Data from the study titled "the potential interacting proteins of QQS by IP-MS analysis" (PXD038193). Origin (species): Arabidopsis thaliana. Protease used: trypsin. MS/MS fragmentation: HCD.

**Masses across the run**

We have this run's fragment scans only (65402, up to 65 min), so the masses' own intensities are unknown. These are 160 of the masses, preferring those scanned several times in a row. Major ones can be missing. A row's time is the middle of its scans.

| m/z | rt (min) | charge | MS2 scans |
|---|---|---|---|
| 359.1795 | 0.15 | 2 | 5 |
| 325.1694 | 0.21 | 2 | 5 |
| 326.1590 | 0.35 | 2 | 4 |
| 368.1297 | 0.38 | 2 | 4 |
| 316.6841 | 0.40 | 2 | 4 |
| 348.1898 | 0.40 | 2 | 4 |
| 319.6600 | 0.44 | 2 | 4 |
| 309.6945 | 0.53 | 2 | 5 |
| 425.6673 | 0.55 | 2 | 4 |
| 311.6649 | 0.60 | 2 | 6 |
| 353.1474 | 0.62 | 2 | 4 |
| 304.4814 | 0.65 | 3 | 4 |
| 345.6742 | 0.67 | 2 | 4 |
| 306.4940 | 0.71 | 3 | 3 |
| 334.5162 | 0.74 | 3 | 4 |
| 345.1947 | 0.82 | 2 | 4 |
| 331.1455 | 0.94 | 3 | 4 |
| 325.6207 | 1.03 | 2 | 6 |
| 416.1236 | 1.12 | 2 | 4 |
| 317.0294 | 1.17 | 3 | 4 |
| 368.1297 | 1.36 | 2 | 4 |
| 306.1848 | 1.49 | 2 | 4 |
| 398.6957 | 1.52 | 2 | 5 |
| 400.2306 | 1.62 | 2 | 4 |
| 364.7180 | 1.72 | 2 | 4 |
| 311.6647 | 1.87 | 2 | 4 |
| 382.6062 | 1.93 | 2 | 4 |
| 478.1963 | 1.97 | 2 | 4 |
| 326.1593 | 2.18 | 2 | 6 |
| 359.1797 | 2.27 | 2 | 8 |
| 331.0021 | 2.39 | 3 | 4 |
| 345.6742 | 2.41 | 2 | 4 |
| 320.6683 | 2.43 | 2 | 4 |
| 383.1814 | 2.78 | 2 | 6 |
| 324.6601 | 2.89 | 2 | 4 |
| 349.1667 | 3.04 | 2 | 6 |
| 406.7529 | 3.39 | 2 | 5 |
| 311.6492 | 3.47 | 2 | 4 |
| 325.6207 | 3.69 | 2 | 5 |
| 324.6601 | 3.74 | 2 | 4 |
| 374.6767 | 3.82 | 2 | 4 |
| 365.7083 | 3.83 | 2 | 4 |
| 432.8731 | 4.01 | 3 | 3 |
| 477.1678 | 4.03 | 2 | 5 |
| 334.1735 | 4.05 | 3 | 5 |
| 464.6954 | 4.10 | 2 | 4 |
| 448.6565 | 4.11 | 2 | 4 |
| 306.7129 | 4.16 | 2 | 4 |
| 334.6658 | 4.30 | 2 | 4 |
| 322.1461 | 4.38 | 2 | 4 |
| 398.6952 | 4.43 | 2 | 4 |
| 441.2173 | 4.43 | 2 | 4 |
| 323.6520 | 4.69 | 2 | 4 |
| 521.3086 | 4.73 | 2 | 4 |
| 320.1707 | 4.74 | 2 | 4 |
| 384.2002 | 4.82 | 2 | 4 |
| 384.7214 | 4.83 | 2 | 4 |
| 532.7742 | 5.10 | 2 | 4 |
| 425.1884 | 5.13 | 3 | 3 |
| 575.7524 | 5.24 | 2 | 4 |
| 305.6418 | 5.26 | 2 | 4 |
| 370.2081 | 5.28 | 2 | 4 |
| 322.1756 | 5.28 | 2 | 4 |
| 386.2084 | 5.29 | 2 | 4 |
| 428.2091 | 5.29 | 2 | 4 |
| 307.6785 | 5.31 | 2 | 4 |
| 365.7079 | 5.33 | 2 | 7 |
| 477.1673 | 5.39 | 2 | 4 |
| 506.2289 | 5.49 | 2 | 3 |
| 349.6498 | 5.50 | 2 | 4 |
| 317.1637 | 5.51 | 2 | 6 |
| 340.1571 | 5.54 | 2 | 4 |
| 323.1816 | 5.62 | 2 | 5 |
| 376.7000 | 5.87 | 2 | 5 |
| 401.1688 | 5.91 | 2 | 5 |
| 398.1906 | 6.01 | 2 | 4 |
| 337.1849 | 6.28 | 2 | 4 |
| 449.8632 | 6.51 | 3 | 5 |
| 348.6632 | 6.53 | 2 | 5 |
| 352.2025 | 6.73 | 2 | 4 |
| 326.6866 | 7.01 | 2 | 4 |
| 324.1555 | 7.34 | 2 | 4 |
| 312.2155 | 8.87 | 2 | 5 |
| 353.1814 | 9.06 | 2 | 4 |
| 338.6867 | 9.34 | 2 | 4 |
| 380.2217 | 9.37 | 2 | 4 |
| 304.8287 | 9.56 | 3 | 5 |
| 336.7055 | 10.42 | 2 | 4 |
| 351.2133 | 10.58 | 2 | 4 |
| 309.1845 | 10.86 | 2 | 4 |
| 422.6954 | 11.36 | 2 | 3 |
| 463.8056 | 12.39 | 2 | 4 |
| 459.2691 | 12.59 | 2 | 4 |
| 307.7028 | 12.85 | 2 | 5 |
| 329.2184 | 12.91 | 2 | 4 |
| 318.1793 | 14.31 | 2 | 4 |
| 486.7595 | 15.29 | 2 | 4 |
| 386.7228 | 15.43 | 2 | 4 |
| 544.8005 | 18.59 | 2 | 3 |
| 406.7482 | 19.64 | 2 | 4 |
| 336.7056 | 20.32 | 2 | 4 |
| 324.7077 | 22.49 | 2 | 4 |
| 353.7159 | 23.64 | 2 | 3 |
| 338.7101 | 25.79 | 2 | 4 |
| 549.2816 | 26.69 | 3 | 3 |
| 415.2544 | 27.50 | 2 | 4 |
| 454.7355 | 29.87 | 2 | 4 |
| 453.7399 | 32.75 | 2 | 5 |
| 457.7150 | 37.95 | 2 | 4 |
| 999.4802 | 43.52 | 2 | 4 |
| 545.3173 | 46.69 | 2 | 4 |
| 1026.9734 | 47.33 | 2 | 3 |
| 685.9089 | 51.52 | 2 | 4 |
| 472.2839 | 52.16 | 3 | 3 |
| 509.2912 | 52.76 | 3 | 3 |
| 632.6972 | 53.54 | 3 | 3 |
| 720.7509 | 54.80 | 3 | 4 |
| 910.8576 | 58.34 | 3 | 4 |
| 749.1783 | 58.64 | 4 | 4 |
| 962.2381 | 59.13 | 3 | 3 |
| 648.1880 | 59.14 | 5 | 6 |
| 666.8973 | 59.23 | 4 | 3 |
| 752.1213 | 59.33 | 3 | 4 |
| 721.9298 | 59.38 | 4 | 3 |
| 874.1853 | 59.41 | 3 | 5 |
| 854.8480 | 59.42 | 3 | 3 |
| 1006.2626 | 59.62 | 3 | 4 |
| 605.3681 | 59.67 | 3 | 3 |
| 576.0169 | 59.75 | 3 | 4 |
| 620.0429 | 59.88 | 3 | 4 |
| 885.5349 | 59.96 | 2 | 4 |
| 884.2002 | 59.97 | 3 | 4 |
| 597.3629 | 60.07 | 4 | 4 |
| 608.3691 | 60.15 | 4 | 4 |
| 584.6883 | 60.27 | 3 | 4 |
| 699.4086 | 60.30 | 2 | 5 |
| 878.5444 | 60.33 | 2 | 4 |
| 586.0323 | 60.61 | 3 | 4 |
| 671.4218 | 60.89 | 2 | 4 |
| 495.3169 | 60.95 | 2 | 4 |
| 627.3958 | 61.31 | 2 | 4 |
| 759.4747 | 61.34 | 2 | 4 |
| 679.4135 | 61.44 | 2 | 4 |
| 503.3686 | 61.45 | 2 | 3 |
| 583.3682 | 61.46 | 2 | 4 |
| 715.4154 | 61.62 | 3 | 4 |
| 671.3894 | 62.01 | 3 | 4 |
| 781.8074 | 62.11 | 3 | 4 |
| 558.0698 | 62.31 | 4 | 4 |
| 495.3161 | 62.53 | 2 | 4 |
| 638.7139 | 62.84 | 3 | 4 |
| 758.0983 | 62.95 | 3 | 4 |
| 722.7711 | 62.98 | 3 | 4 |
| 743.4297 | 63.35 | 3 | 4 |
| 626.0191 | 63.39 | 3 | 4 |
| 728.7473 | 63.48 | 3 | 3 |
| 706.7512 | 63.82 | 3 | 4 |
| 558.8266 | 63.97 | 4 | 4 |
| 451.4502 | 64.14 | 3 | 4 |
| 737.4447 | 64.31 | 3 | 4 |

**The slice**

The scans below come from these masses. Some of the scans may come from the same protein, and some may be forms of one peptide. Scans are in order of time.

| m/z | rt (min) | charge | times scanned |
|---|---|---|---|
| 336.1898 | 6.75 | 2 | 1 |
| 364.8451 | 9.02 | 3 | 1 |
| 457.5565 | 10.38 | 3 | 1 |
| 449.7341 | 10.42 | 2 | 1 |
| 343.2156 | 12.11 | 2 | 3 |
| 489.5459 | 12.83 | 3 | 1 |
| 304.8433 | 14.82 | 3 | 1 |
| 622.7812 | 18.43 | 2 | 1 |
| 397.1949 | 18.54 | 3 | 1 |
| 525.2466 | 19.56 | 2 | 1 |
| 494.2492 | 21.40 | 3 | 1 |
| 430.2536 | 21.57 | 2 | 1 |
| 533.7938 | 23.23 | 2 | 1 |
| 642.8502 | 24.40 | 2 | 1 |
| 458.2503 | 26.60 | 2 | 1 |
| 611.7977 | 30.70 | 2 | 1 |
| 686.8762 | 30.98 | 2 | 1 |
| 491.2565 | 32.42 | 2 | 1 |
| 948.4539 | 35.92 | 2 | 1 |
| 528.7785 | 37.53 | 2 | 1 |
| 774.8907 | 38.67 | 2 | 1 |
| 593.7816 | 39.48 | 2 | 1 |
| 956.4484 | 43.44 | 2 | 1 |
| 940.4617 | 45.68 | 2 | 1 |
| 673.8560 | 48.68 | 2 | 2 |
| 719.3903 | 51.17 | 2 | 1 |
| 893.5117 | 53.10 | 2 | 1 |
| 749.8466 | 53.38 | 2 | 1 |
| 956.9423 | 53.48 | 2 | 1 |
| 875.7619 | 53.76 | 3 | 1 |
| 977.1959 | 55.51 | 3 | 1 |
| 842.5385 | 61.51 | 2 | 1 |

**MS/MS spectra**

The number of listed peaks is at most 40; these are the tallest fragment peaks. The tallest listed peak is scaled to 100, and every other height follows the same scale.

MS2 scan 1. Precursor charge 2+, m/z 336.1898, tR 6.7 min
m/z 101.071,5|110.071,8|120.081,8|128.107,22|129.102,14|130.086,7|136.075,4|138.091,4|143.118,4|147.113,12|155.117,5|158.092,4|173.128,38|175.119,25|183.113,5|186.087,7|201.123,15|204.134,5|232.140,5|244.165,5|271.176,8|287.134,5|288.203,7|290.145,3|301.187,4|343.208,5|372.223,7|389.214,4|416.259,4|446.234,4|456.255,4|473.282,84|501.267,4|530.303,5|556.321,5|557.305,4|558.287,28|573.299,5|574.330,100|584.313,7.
Hits: {"IGEAGPK": "highly likely"}
Fragment assignments: 129.102 is y1-18, 130.086 is y1-17, 143.118 is a2, 147.113 is y1, 244.165 is y2, 301.187 is y3, 372.223 is y4, 501.267 is y5, 558.287 is y6

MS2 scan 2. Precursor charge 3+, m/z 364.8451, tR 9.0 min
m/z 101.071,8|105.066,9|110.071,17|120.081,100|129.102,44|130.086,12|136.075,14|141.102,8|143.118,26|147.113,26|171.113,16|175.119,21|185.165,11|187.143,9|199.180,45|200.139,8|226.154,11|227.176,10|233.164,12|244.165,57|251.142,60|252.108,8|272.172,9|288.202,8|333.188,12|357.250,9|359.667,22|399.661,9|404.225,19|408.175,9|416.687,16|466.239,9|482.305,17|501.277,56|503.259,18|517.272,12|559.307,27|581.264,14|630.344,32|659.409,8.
Hits: {"FINHDQYR": "almost certain"}
Fragment assignments: 101.071 is Q immonium, 110.071 is H immonium, 120.081 is F immonium, 136.075 is Y immonium, 175.119 is y1, 233.164 is a2, 359.667 is y5^2, 408.175 is y6-17^2, 416.687 is y6^2, 466.239 is y3, 581.264 is y4

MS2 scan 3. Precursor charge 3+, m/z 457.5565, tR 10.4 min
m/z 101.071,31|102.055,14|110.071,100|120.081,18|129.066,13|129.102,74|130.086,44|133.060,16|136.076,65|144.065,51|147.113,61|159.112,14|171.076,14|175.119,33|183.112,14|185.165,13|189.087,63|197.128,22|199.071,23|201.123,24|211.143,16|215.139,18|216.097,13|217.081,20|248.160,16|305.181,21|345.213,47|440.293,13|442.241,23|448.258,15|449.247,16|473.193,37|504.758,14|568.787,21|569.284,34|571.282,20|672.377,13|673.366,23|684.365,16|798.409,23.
Hits: {"DTQEVNLEHGTK": "almost certain"}
Fragment assignments: 101.071 is Q immonium, 102.055 is E immonium, 110.071 is H immonium, 129.102 is y1-18, 130.086 is y1-17, 147.113 is y1, 189.087 is a2, 199.071 is b2-18, 217.081 is b2, 248.160 is y2, 305.181 is y3, 442.241 is y4, 504.758 is y9-18^2, 568.787 is y10-18^2, 569.284 is y10-17^2, 571.282 is y5, 684.365 is y6, 798.409 is y7

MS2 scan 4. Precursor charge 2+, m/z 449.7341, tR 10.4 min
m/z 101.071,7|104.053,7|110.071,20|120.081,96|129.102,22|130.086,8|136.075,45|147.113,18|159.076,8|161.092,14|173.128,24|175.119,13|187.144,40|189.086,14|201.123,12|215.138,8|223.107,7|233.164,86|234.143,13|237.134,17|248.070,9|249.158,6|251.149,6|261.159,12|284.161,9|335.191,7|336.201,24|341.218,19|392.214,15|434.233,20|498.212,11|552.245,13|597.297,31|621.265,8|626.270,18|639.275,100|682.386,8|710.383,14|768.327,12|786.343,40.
Hits: {"TSLYASTR": "highly likely"}
Fragment assignments: 136.075 is Y immonium, 161.092 is a2, 175.119 is y1, 189.086 is b2, 284.161 is b3-18, 434.233 is y4, 597.297 is y5, 710.383 is y6

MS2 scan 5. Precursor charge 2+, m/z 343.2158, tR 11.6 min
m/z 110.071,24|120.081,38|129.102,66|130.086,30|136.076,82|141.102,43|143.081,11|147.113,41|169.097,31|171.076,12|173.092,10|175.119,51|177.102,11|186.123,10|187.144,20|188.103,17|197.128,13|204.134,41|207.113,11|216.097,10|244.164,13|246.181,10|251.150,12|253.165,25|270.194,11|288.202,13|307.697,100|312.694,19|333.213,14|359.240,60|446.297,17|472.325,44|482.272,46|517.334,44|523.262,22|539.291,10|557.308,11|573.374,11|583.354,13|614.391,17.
Hits: {"APALSVK": "almost certain"}
Fragment assignments: 129.102 is y1-18, 130.086 is y1-17, 141.102 is a2, 147.113 is y1, 169.097 is b2, 246.181 is y2, 307.697 is y6^2, 333.213 is y3, 446.297 is y4, 517.334 is y5, 614.391 is y6

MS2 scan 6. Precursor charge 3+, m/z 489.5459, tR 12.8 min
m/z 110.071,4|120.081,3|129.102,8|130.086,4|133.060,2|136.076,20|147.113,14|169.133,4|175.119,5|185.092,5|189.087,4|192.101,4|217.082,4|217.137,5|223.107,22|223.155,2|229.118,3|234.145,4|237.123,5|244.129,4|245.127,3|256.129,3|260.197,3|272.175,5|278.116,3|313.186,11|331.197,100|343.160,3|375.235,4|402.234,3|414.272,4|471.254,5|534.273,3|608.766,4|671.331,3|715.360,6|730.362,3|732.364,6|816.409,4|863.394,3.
Hits: {"SYSEDDVHNC[Carbamidomethyl]IK": "highly likely"}
Fragment assignments: 110.071 is H immonium, 129.102 is y1-18, 130.086 is y1-17, 136.076 is Y immonium, 147.113 is y1, 223.107 is a2, 260.197 is y2, 534.273 is y4, 608.766 is y10^2, 671.331 is y5

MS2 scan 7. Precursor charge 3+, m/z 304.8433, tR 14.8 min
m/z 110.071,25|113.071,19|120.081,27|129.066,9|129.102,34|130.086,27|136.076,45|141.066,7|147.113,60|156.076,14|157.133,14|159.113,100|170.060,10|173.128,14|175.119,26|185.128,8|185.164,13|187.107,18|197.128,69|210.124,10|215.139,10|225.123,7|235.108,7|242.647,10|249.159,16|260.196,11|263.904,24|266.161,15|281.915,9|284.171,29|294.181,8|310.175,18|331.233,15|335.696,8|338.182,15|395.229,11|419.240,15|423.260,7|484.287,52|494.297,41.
Hits: {"ELSVSIHK": "almost certain"}
Fragment assignments: 110.071 is H immonium, 129.102 is y1-18, 130.086 is y1-17, 147.113 is y1, 215.139 is a2, 225.123 is b2-18, 242.647 is y4^2, 266.161 is y2-18, 284.171 is y2, 335.696 is y6^2, 338.182 is internal SIH, 484.287 is y4

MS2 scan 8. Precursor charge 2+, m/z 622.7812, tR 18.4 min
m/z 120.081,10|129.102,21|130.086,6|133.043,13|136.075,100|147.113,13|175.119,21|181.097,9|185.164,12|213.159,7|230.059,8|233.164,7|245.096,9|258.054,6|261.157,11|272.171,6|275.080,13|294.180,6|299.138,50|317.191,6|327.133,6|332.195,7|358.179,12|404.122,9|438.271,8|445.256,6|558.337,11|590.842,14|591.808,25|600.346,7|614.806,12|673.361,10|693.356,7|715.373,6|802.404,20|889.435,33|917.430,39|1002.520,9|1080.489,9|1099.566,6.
Hits: unknown

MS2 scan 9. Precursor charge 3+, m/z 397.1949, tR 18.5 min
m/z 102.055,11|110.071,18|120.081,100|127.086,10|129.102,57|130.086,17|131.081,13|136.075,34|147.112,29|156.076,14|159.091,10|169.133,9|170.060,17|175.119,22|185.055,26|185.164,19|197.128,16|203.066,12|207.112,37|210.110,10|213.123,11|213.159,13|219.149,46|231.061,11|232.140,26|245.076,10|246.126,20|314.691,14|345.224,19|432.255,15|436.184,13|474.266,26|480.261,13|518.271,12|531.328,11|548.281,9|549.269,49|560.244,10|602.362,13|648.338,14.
Hits: {"DDDELKEIGR": "almost certain"}
Fragment assignments: 102.055 is E immonium, 175.119 is y1, 203.066 is a2, 231.061 is b2, 232.140 is y2, 345.224 is y3, 474.266 is y4, 480.261 is y8^2, 602.362 is y5

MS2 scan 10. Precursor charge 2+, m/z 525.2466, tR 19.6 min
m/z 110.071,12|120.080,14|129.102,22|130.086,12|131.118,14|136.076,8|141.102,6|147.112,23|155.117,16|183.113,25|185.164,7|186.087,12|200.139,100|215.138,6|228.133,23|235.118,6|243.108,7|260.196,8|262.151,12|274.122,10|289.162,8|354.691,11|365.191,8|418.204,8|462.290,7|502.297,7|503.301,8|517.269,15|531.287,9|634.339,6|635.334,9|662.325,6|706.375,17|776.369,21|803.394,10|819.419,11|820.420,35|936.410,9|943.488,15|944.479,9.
Hits: {"LC[Carbamidomethyl]NMLEGGR": "highly likely"}
Fragment assignments: 274.122 is b2, 289.162 is y3, 418.204 is y4, 531.287 is y5, 662.325 is y6, 776.369 is y7, 936.410 is y8

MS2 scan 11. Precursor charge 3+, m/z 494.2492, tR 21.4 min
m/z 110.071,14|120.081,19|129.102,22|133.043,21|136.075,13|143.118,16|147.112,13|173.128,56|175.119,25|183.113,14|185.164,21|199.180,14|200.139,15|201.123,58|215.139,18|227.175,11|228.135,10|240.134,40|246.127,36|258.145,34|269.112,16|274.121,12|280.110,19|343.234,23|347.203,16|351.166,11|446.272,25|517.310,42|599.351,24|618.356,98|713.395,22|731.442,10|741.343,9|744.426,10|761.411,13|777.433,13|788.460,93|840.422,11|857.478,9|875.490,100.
Hits: {"ENAVNLDNVEVHK": "about even", "KALM[Oxidation]DGGSSSLATAR": "less likely"}
Different peptides fit this precursor.
Fragment assignments, assuming the first: 110.071 is H immonium, 129.102 is y1-18, 147.112 is y1, 840.422 is y7

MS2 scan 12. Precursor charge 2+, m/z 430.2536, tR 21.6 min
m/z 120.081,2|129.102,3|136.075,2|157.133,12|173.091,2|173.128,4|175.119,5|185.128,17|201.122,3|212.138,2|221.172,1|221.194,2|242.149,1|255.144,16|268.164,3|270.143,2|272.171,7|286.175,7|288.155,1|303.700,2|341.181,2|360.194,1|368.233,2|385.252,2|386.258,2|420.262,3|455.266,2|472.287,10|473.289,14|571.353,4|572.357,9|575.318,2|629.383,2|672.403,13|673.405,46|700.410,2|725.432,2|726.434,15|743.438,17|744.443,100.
Hits: no reliable match

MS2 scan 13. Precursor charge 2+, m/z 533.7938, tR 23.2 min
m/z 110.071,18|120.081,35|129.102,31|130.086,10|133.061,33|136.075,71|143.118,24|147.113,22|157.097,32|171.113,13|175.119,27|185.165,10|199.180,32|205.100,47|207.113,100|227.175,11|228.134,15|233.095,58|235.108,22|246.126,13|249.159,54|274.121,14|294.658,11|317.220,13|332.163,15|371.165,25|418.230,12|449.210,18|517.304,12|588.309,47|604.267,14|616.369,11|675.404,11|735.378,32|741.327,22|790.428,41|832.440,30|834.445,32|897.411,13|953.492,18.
Hits: {"IYDGITSAVK": "almost certain"}
Fragment assignments: 129.102 is y1-18, 130.086 is y1-17, 136.075 is Y immonium, 147.113 is y1, 249.159 is a2, 317.220 is y3, 449.210 is b4, 675.404 is y7, 790.428 is y8, 953.492 is y9

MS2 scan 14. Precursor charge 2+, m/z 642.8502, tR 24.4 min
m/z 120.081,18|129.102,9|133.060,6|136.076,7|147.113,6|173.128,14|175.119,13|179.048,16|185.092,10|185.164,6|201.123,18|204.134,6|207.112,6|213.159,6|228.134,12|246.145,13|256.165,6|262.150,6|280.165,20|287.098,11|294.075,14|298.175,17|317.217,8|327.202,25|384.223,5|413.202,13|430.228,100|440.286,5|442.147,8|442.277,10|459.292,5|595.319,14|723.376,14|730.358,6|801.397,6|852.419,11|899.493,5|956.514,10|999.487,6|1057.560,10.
Hits: {"LNTGGGTEIGPLR": "highly likely"}
Fragment assignments: 175.119 is y1, 228.134 is b2, 384.223 is y7-18^2, 442.277 is y4, 899.493 is y9, 956.514 is y10, 1057.560 is y11
Probable second peptide in the scan: DGNFEQGYLSR (2+), giving 262.150 is y2, 287.098 is b3, 595.319 is y5, 723.376 is y6, 852.419 is y7, 999.487 is y8

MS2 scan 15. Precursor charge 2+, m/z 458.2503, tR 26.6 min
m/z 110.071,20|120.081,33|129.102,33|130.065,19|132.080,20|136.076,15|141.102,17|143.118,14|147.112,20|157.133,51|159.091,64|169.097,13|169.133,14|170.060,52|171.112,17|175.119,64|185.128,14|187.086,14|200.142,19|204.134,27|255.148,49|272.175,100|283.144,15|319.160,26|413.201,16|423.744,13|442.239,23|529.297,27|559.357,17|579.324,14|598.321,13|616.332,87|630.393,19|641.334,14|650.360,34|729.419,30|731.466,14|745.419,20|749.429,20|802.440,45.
Hits: {"WISPIDGK": "almost certain"}
Fragment assignments: 129.102 is y1-18, 147.112 is y1, 159.091 is W immonium, 204.134 is y2, 272.175 is a2, 319.160 is y3, 413.201 is internal SPID, 529.297 is y5, 579.324 is b5-18, 598.321 is y6-18, 616.332 is y6, 729.419 is y7

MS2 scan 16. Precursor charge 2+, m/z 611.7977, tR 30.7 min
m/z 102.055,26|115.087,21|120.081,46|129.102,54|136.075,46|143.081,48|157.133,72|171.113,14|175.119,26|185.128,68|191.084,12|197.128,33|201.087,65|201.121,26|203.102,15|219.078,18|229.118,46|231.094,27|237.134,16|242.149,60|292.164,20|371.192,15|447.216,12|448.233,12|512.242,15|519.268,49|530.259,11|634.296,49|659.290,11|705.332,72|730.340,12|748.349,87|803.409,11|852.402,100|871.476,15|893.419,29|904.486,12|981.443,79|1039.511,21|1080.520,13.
Hits: {"AAVEFADAC[Carbamidomethyl]LR": "almost certain"}
Fragment assignments: 102.055 is E immonium, 115.087 is a2, 120.081 is F immonium, 143.081 is b2, 171.113 is internal AV, 175.119 is y1, 201.121 is internal VE-28, 229.118 is internal VE, 242.149 is b3, 371.192 is b4, 448.233 is y3, 519.268 is y4, 634.296 is y5, 705.332 is y6, 852.402 is y7, 981.443 is y8, 1080.520 is y9

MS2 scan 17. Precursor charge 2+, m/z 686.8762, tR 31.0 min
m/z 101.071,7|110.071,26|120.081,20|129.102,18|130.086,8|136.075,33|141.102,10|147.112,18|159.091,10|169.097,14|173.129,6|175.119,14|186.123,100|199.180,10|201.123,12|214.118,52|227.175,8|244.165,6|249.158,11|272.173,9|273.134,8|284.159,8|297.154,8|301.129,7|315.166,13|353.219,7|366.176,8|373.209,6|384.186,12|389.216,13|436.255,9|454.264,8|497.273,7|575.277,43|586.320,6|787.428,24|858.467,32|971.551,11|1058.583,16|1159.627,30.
Hits: {"NVTSLAVLGENQK": "almost certain"}
Fragment assignments: 101.071 is Q immonium, 129.102 is y1-18, 130.086 is y1-17, 147.112 is y1, 173.129 is internal VT-28, 186.123 is a2, 201.123 is internal VT, 214.118 is b2, 297.154 is b3-18, 315.166 is b3, 373.209 is internal TSLA, 384.186 is b4-18, 389.216 is y3, 497.273 is b5-18, 575.277 is y5, 586.320 is b6, 787.428 is y7, 858.467 is y8, 971.551 is y9, 1058.583 is y10, 1159.627 is y11

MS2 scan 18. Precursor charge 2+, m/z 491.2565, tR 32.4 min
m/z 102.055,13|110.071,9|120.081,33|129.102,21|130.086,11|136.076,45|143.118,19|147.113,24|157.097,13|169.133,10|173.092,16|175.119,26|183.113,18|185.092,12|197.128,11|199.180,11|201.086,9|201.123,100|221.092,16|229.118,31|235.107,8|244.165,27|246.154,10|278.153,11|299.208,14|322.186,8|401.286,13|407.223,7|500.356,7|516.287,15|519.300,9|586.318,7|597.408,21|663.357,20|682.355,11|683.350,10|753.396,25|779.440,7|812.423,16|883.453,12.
Hits: {"DLAYLQMK": "almost certain"}
Fragment assignments: 129.102 is y1-18, 130.086 is y1-17, 136.076 is Y immonium, 147.113 is y1, 201.123 is a2, 229.118 is b2, 278.153 is y2, 519.300 is y4, 682.355 is y5, 753.396 is y6

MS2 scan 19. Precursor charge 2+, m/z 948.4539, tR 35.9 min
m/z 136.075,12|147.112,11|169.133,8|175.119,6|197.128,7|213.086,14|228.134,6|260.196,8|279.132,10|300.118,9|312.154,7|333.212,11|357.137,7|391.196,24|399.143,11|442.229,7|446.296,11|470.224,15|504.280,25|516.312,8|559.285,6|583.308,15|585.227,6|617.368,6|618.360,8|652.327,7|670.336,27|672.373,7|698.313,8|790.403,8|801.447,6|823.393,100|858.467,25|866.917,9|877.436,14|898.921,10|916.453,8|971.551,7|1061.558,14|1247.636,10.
Hits: {"VPDSTYDM[Oxidation]IGGLDQQIK": "almost certain"}
Fragment assignments: 136.075 is Y immonium, 147.112 is y1, 169.133 is a2, 197.128 is b2, 228.134 is internal IGG, 260.196 is y2, 300.118 is internal PDS, 312.154 is b3, 516.312 is y4, 801.447 is y7, 858.467 is y8, 866.917 is y16-64^2, 898.921 is y16^2, 916.453 is precursor-64^2, 971.551 is y9

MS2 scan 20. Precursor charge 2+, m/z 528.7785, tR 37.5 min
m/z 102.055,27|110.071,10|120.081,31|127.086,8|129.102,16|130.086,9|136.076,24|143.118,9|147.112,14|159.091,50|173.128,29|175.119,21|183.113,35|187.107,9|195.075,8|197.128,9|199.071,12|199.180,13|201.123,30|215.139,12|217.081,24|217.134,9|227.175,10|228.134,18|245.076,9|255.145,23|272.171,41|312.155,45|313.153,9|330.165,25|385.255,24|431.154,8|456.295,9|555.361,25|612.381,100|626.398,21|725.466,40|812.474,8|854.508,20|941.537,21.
Hits: {"DEWVAALPR": "almost certain"}
Fragment assignments: 102.055 is E immonium, 159.091 is W immonium, 175.119 is y1, 217.081 is a2, 245.076 is b2, 255.145 is y2-17, 272.171 is y2, 385.255 is y3, 431.154 is b3, 456.295 is y4, 626.398 is y6, 812.474 is y7

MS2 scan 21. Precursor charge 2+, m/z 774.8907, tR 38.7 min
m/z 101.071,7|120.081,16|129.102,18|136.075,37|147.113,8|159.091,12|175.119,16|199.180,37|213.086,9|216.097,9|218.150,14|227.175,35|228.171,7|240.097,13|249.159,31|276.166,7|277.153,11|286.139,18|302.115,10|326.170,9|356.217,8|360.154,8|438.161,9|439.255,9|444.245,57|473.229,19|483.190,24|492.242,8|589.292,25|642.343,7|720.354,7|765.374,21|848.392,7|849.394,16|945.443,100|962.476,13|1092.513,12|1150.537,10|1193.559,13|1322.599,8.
Hits: {"LLETFPC[Carbamidomethyl]VPSTER": "almost certain"}
Fragment assignments: 120.081 is F immonium, 175.119 is y1, 199.180 is a2, 227.175 is b2, 286.139 is internal PST, 356.217 is b3, 439.255 is b4-18, 473.229 is y8^2, 492.242 is y4, 589.292 is y5, 848.392 is y7, 945.443 is y8, 1092.513 is y9, 1193.559 is y10, 1322.599 is y11

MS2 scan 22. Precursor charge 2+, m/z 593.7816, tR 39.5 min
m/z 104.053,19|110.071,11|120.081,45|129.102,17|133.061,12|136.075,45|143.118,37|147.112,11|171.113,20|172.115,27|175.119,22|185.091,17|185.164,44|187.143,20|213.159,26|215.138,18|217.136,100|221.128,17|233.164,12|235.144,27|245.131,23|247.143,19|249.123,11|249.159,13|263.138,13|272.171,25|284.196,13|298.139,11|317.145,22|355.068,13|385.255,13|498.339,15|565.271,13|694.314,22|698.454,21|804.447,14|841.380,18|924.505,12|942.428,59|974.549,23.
Hits: {"MITFEEFNR": "almost certain"}
Fragment assignments: 104.053 is M immonium, 120.081 is F immonium, 175.119 is y1, 217.136 is a2, 245.131 is b2, 565.271 is y4, 694.314 is y5, 841.380 is y6, 942.428 is y7

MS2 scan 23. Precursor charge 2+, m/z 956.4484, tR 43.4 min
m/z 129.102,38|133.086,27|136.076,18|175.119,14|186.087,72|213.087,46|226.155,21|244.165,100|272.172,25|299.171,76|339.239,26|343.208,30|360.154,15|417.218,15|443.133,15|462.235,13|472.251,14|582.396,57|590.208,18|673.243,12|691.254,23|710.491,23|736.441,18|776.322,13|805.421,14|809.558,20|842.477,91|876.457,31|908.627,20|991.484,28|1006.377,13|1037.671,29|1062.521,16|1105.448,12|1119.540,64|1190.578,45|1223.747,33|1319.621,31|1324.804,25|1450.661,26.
Hits: {"ANLYMEAGADASFVEAPR": "almost certain"}
Fragment assignments: 136.076 is Y immonium, 175.119 is y1, 186.087 is b2, 272.172 is y2, 299.171 is b3, 343.208 is y3, 462.235 is b4, 472.251 is y4, 776.322 is b7-17, 805.421 is y7, 876.457 is y8, 991.484 is y9, 1062.521 is y10, 1119.540 is y11, 1190.578 is y12, 1319.621 is y13, 1450.661 is y14

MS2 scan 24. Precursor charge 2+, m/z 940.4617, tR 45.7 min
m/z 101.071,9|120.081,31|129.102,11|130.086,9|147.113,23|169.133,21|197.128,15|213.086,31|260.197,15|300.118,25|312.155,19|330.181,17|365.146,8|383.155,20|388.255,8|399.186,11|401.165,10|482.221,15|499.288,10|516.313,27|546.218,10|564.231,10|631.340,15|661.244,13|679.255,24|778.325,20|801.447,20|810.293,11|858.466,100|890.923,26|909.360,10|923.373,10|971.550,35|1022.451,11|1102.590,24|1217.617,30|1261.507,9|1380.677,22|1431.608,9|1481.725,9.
Compared with scan 19, this peptide measures about 15.98 Da lighter. The peaks in common include scan 19's b2, b3, y1, y2, y4, y7, y8 and y9. Shifted by that mass, divided by the ion's charge: that scan's y16^2 to 890.923.
Hits: {"VPDSTYDMIGGLDQQIK": "almost certain"}
Fragment assignments: 101.071 is Q immonium, 129.102 is y1-18, 130.086 is y1-17, 147.113 is y1, 169.133 is a2, 197.128 is b2, 213.086 is internal PD, 260.197 is y2, 300.118 is internal PDS, 312.155 is b3, 388.255 is y3, 399.186 is b4, 401.165 is internal PDST, 482.221 is b5-18, 499.288 is y4-17, 516.313 is y4, 564.231 is internal PDSTY, 631.340 is y5, 679.255 is internal PDSTYD, 778.325 is b7, 801.447 is y7, 858.466 is y8, 890.923 is y16^2, 909.360 is b8, 971.550 is y9, 1022.451 is b9, 1102.590 is y10, 1217.617 is y11, 1380.677 is y12, 1481.725 is y13

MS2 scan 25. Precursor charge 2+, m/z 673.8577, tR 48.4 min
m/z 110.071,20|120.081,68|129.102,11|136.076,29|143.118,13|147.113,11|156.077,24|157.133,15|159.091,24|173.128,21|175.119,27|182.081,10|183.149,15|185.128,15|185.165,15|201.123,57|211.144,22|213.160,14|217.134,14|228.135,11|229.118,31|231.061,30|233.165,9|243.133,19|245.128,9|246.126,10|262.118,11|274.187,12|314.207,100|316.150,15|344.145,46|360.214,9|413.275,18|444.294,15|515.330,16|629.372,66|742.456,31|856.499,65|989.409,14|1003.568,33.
Hits: {"DDLFNINAGIVR": "almost certain"}
Fragment assignments: 120.081 is F immonium, 175.119 is y1, 185.165 is internal IV-28, 201.123 is internal DL-28, 213.160 is internal IV, 228.135 is internal NI, 229.118 is internal DL, 231.061 is b2, 262.118 is internal FN, 274.187 is y2, 316.150 is a3, 344.145 is b3, 444.294 is y4, 515.330 is y5, 629.372 is y6, 742.456 is y7, 856.499 is y8, 1003.568 is y9

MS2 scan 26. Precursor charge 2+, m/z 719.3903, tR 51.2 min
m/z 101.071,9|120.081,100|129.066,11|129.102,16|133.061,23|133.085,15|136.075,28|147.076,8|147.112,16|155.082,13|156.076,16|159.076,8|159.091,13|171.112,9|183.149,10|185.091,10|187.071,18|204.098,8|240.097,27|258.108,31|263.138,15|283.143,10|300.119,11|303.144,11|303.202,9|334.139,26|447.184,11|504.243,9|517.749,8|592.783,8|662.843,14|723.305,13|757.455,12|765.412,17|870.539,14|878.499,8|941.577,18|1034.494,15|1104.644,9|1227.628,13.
Hits: {"DAFYALNVNGILK": "almost certain"}
Fragment assignments: 120.081 is F immonium, 129.102 is y1-18, 136.075 is Y immonium, 147.112 is y1, 159.076 is a2, 187.071 is b2, 334.139 is b3, 757.455 is y7, 870.539 is y8, 941.577 is y9, 1104.644 is y10

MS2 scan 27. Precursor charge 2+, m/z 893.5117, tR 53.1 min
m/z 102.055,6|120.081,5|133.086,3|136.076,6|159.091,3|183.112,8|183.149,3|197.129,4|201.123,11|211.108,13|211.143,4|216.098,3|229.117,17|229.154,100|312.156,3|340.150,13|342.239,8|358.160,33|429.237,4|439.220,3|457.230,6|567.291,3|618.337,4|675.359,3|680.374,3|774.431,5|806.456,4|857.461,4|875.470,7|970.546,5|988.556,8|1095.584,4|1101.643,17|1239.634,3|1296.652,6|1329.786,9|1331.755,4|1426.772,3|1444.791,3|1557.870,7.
Hits: {"EVEVPVVGGHAGVTILPL": "highly likely"}
Fragment assignments: 102.055 is a1, 197.129 is internal VP, 201.123 is a2, 211.108 is b2-18, 211.143 is y2-18, 229.117 is b2, 229.154 is y2, 340.150 is b3-18, 342.239 is y3, 358.160 is b3, 429.237 is a4, 439.220 is b4-18, 457.230 is b4, 1329.786 is y14, 1426.772 is b15-18, 1444.791 is b15, 1557.870 is b16

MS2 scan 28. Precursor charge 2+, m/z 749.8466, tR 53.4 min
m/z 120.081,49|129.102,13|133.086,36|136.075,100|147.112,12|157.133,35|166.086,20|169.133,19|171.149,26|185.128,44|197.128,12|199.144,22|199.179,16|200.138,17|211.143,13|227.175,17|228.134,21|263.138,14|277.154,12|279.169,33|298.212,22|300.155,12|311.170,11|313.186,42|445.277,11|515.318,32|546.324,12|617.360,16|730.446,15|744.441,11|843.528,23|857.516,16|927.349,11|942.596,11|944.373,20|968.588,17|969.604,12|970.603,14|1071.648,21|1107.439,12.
Hits: {"ENSQEC[Carbamidomethyl]PVYLLF": "more likely than not"}
Fragment assignments: 120.081 is F immonium, 136.075 is Y immonium, 166.086 is y1, 279.169 is y2, 927.349 is b8-17, 944.373 is b8, 1107.439 is b9

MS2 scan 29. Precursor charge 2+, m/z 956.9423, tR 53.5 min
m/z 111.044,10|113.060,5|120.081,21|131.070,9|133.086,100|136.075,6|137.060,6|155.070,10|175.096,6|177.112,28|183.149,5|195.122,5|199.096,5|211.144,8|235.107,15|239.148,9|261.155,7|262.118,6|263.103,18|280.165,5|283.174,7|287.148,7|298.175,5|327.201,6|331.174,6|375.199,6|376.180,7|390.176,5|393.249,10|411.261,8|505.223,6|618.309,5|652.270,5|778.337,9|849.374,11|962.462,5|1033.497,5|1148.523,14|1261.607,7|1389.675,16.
Hits: {"DFFNQIDALAC[Carbamidomethyl]LEDNK": "almost certain"}
Fragment assignments: 120.081 is F immonium, 235.107 is a2, 261.155 is y2, 263.103 is b2, 376.180 is y3, 390.176 is internal FNQ, 505.223 is y4, 618.309 is y5, 652.270 is b5, 778.337 is y6, 849.374 is y7, 962.462 is y8, 1033.497 is y9, 1148.523 is y10, 1261.607 is y11, 1389.675 is y12

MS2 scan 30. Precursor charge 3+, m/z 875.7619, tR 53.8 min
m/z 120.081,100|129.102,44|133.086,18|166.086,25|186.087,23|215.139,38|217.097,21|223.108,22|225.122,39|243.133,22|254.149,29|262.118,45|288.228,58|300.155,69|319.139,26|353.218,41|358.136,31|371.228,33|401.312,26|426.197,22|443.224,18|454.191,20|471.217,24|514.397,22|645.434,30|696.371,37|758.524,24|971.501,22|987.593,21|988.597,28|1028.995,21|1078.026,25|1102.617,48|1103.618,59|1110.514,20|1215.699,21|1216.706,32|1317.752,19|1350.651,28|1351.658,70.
Hits: {"GDANIVEC[Carbamidomethyl]AYVASHVTELPFFASK": "about even"}
Fragment assignments: 120.081 is F immonium, 129.102 is y1-18, 358.136 is b4, 443.224 is a5, 454.191 is b5-17, 471.217 is b5, 696.371 is y6, 1078.026 is y19^2

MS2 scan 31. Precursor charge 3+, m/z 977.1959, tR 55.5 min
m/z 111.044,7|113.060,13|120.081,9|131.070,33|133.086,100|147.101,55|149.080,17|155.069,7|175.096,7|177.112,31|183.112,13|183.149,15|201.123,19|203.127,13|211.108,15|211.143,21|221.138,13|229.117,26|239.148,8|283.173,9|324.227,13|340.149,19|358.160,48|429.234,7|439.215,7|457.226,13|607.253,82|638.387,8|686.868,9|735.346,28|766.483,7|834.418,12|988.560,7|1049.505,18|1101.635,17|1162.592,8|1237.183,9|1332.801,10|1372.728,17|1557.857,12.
Against scan 27, this peptide measures about 1143.56 Da heavier. The peaks in common include scan 27's b2, b3, b4 and b16. Shifted by that mass: scan 27's y2 to 1372.728 (y12 here).
Hits: {"EVEVPVVGGHAGVTILPLLSQVKPPC[Carbamidomethyl]SF": "highly likely"}
Fragment assignments: 120.081 is F immonium, 183.149 is internal LP-28, 201.123 is a2, 211.108 is b2-18, 211.143 is internal LP, 229.117 is b2, 324.227 is internal ILP, 340.149 is b3-18, 358.160 is b3, 429.234 is a4, 439.215 is b4-18, 457.226 is b4, 607.253 is y5, 638.387 is internal PLLSQV, 686.868 is y12^2, 735.346 is y6, 834.418 is y7, 1049.505 is y9, 1162.592 is y10, 1237.183 is y24^2, 1372.728 is y12, 1557.857 is b16

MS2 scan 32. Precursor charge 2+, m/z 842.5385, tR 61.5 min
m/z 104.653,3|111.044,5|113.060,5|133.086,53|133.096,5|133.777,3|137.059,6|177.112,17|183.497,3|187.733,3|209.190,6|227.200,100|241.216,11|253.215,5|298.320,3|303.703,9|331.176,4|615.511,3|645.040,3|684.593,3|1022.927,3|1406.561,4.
Hits: none found

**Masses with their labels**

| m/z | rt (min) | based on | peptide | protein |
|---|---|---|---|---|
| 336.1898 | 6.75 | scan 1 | IGEAGPK | RPN2 |
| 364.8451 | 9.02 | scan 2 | FINHDQYR | CYP86A4 |
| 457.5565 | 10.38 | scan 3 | DTQEVNLEHGTK | ECT1 |
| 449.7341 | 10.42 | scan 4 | TSLYASTR | At1g21440 (Q501F7) |
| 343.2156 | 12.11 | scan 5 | APALSVK | RPN2 |
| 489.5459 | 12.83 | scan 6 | SYSEDDVHNC[Carbamidomethyl]IK | ECT1 |
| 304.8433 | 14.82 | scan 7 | ELSVSIHK | PMDH1 |
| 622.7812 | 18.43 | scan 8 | unknown | - |
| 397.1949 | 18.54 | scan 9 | DDDELKEIGR | At1g21440 (Q501F7) |
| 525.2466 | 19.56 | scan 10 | LC[Carbamidomethyl]NMLEGGR | At1g21440 (Q501F7) |
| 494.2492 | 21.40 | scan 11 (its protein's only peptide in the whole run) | ENAVNLDNVEVHK (only a guess) | IQM3, if the peptide is right (rests on one peptide) |
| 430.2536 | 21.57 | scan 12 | unknown | - |
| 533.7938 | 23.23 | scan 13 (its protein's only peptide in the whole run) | IYDGITSAVK | LACS7 (rests on one peptide) |
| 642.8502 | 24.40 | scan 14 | LNTGGGTEIGPLR | At1g47380 |
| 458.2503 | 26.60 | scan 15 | WISPIDGK | CYP86A4 |
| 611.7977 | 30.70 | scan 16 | AAVEFADAC[Carbamidomethyl]LR | PMDH1 |
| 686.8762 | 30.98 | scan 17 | NVTSLAVLGENQK | AIP1-1 |
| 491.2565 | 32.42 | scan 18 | DLAYLQMK | CYP86A4 (or a close relative) |
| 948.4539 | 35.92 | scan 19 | VPDSTYDM[Oxidation]IGGLDQQIK | RPT6A (or a close relative) |
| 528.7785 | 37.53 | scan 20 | DEWVAALPR | At1g47380 |
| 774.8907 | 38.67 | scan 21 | LLETFPC[Carbamidomethyl]VPSTER | AIP1-1 |
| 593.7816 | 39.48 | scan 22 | MITFEEFNR | At1g21440 (Q501F7) |
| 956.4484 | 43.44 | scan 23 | ANLYMEAGADASFVEAPR | At1g21440 (Q501F7) |
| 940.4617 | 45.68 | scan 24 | VPDSTYDMIGGLDQQIK | RPT6A (or a close relative) |
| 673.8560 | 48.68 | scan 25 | DDLFNINAGIVR | PMDH1 |
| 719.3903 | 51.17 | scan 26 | DAFYALNVNGILK | RPN2 |
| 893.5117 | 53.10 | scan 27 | EVEVPVVGGHAGVTILPL | PMDH1 |
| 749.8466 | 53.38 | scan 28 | ENSQEC[Carbamidomethyl]PVYLLF (uncertain) | ECT1, if the peptide is right |
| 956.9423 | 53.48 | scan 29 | DFFNQIDALAC[Carbamidomethyl]LEDNK | RPN2 |
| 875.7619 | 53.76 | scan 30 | GDANIVEC[Carbamidomethyl]AYVASHVTELPFFASK (uncertain) | PMDH1, if the peptide is right |
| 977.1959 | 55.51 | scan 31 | EVEVPVVGGHAGVTILPLLSQVKPPC[Carbamidomethyl]SF | PMDH1 |
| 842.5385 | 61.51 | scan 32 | unknown | - |

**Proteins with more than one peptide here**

- Scans 1, 5, 26 and 29: 4 peptides of Dolichyl-diphosphooligosaccharide--protein glycosyltransferase subunit 2 (RPN2, Q93Z16). These scans cover residues 92-104, 107-113, 292-307 and 341-347 of its 691 residues.
- Scans 2, 15 and 18: 3 peptides of Cytochrome P450 86A4 (CYP86A4, Q9LMM1). These scans cover residues 435-450 and 465-472 of its 554 residues. 1 of the peptides could also come from a close relative.
- Scans 3 and 6: 2 peptides of YTH domain-containing protein ECT1 (ECT1, Q3MK94). These scans cover residues 252-263 and 366-377 of its 428 residues. Scan 28 may belong here too.
- Scans 4, 9, 10, 22 and 23: 5 peptides of At1g21440 (At1g21440, Q501F7). These scans cover residues 210-237, 244-252, 274-281 and 303-311 of its 336 residues.
- Scans 7, 16, 25, 27 and 31: 5 peptides of Malate dehydrogenase 1, peroxisomal (PMDH1, O82399). These scans cover residues 129-140, 209-236, 272-282 and 340-347 of its 354 residues. Scan 30 may belong here too.
- Scans 14 and 20: 2 peptides of Probable protein phosphatase 2C 12 (At1g47380, Q9FX08). These scans cover residues 99-107 and 189-201 of its 428 residues.
- Scans 17 and 21: 2 peptides of Actin-interacting protein 1-1 (AIP1-1, Q9ZU34). These scans cover residues 4-16 and 327-339 of its 611 residues.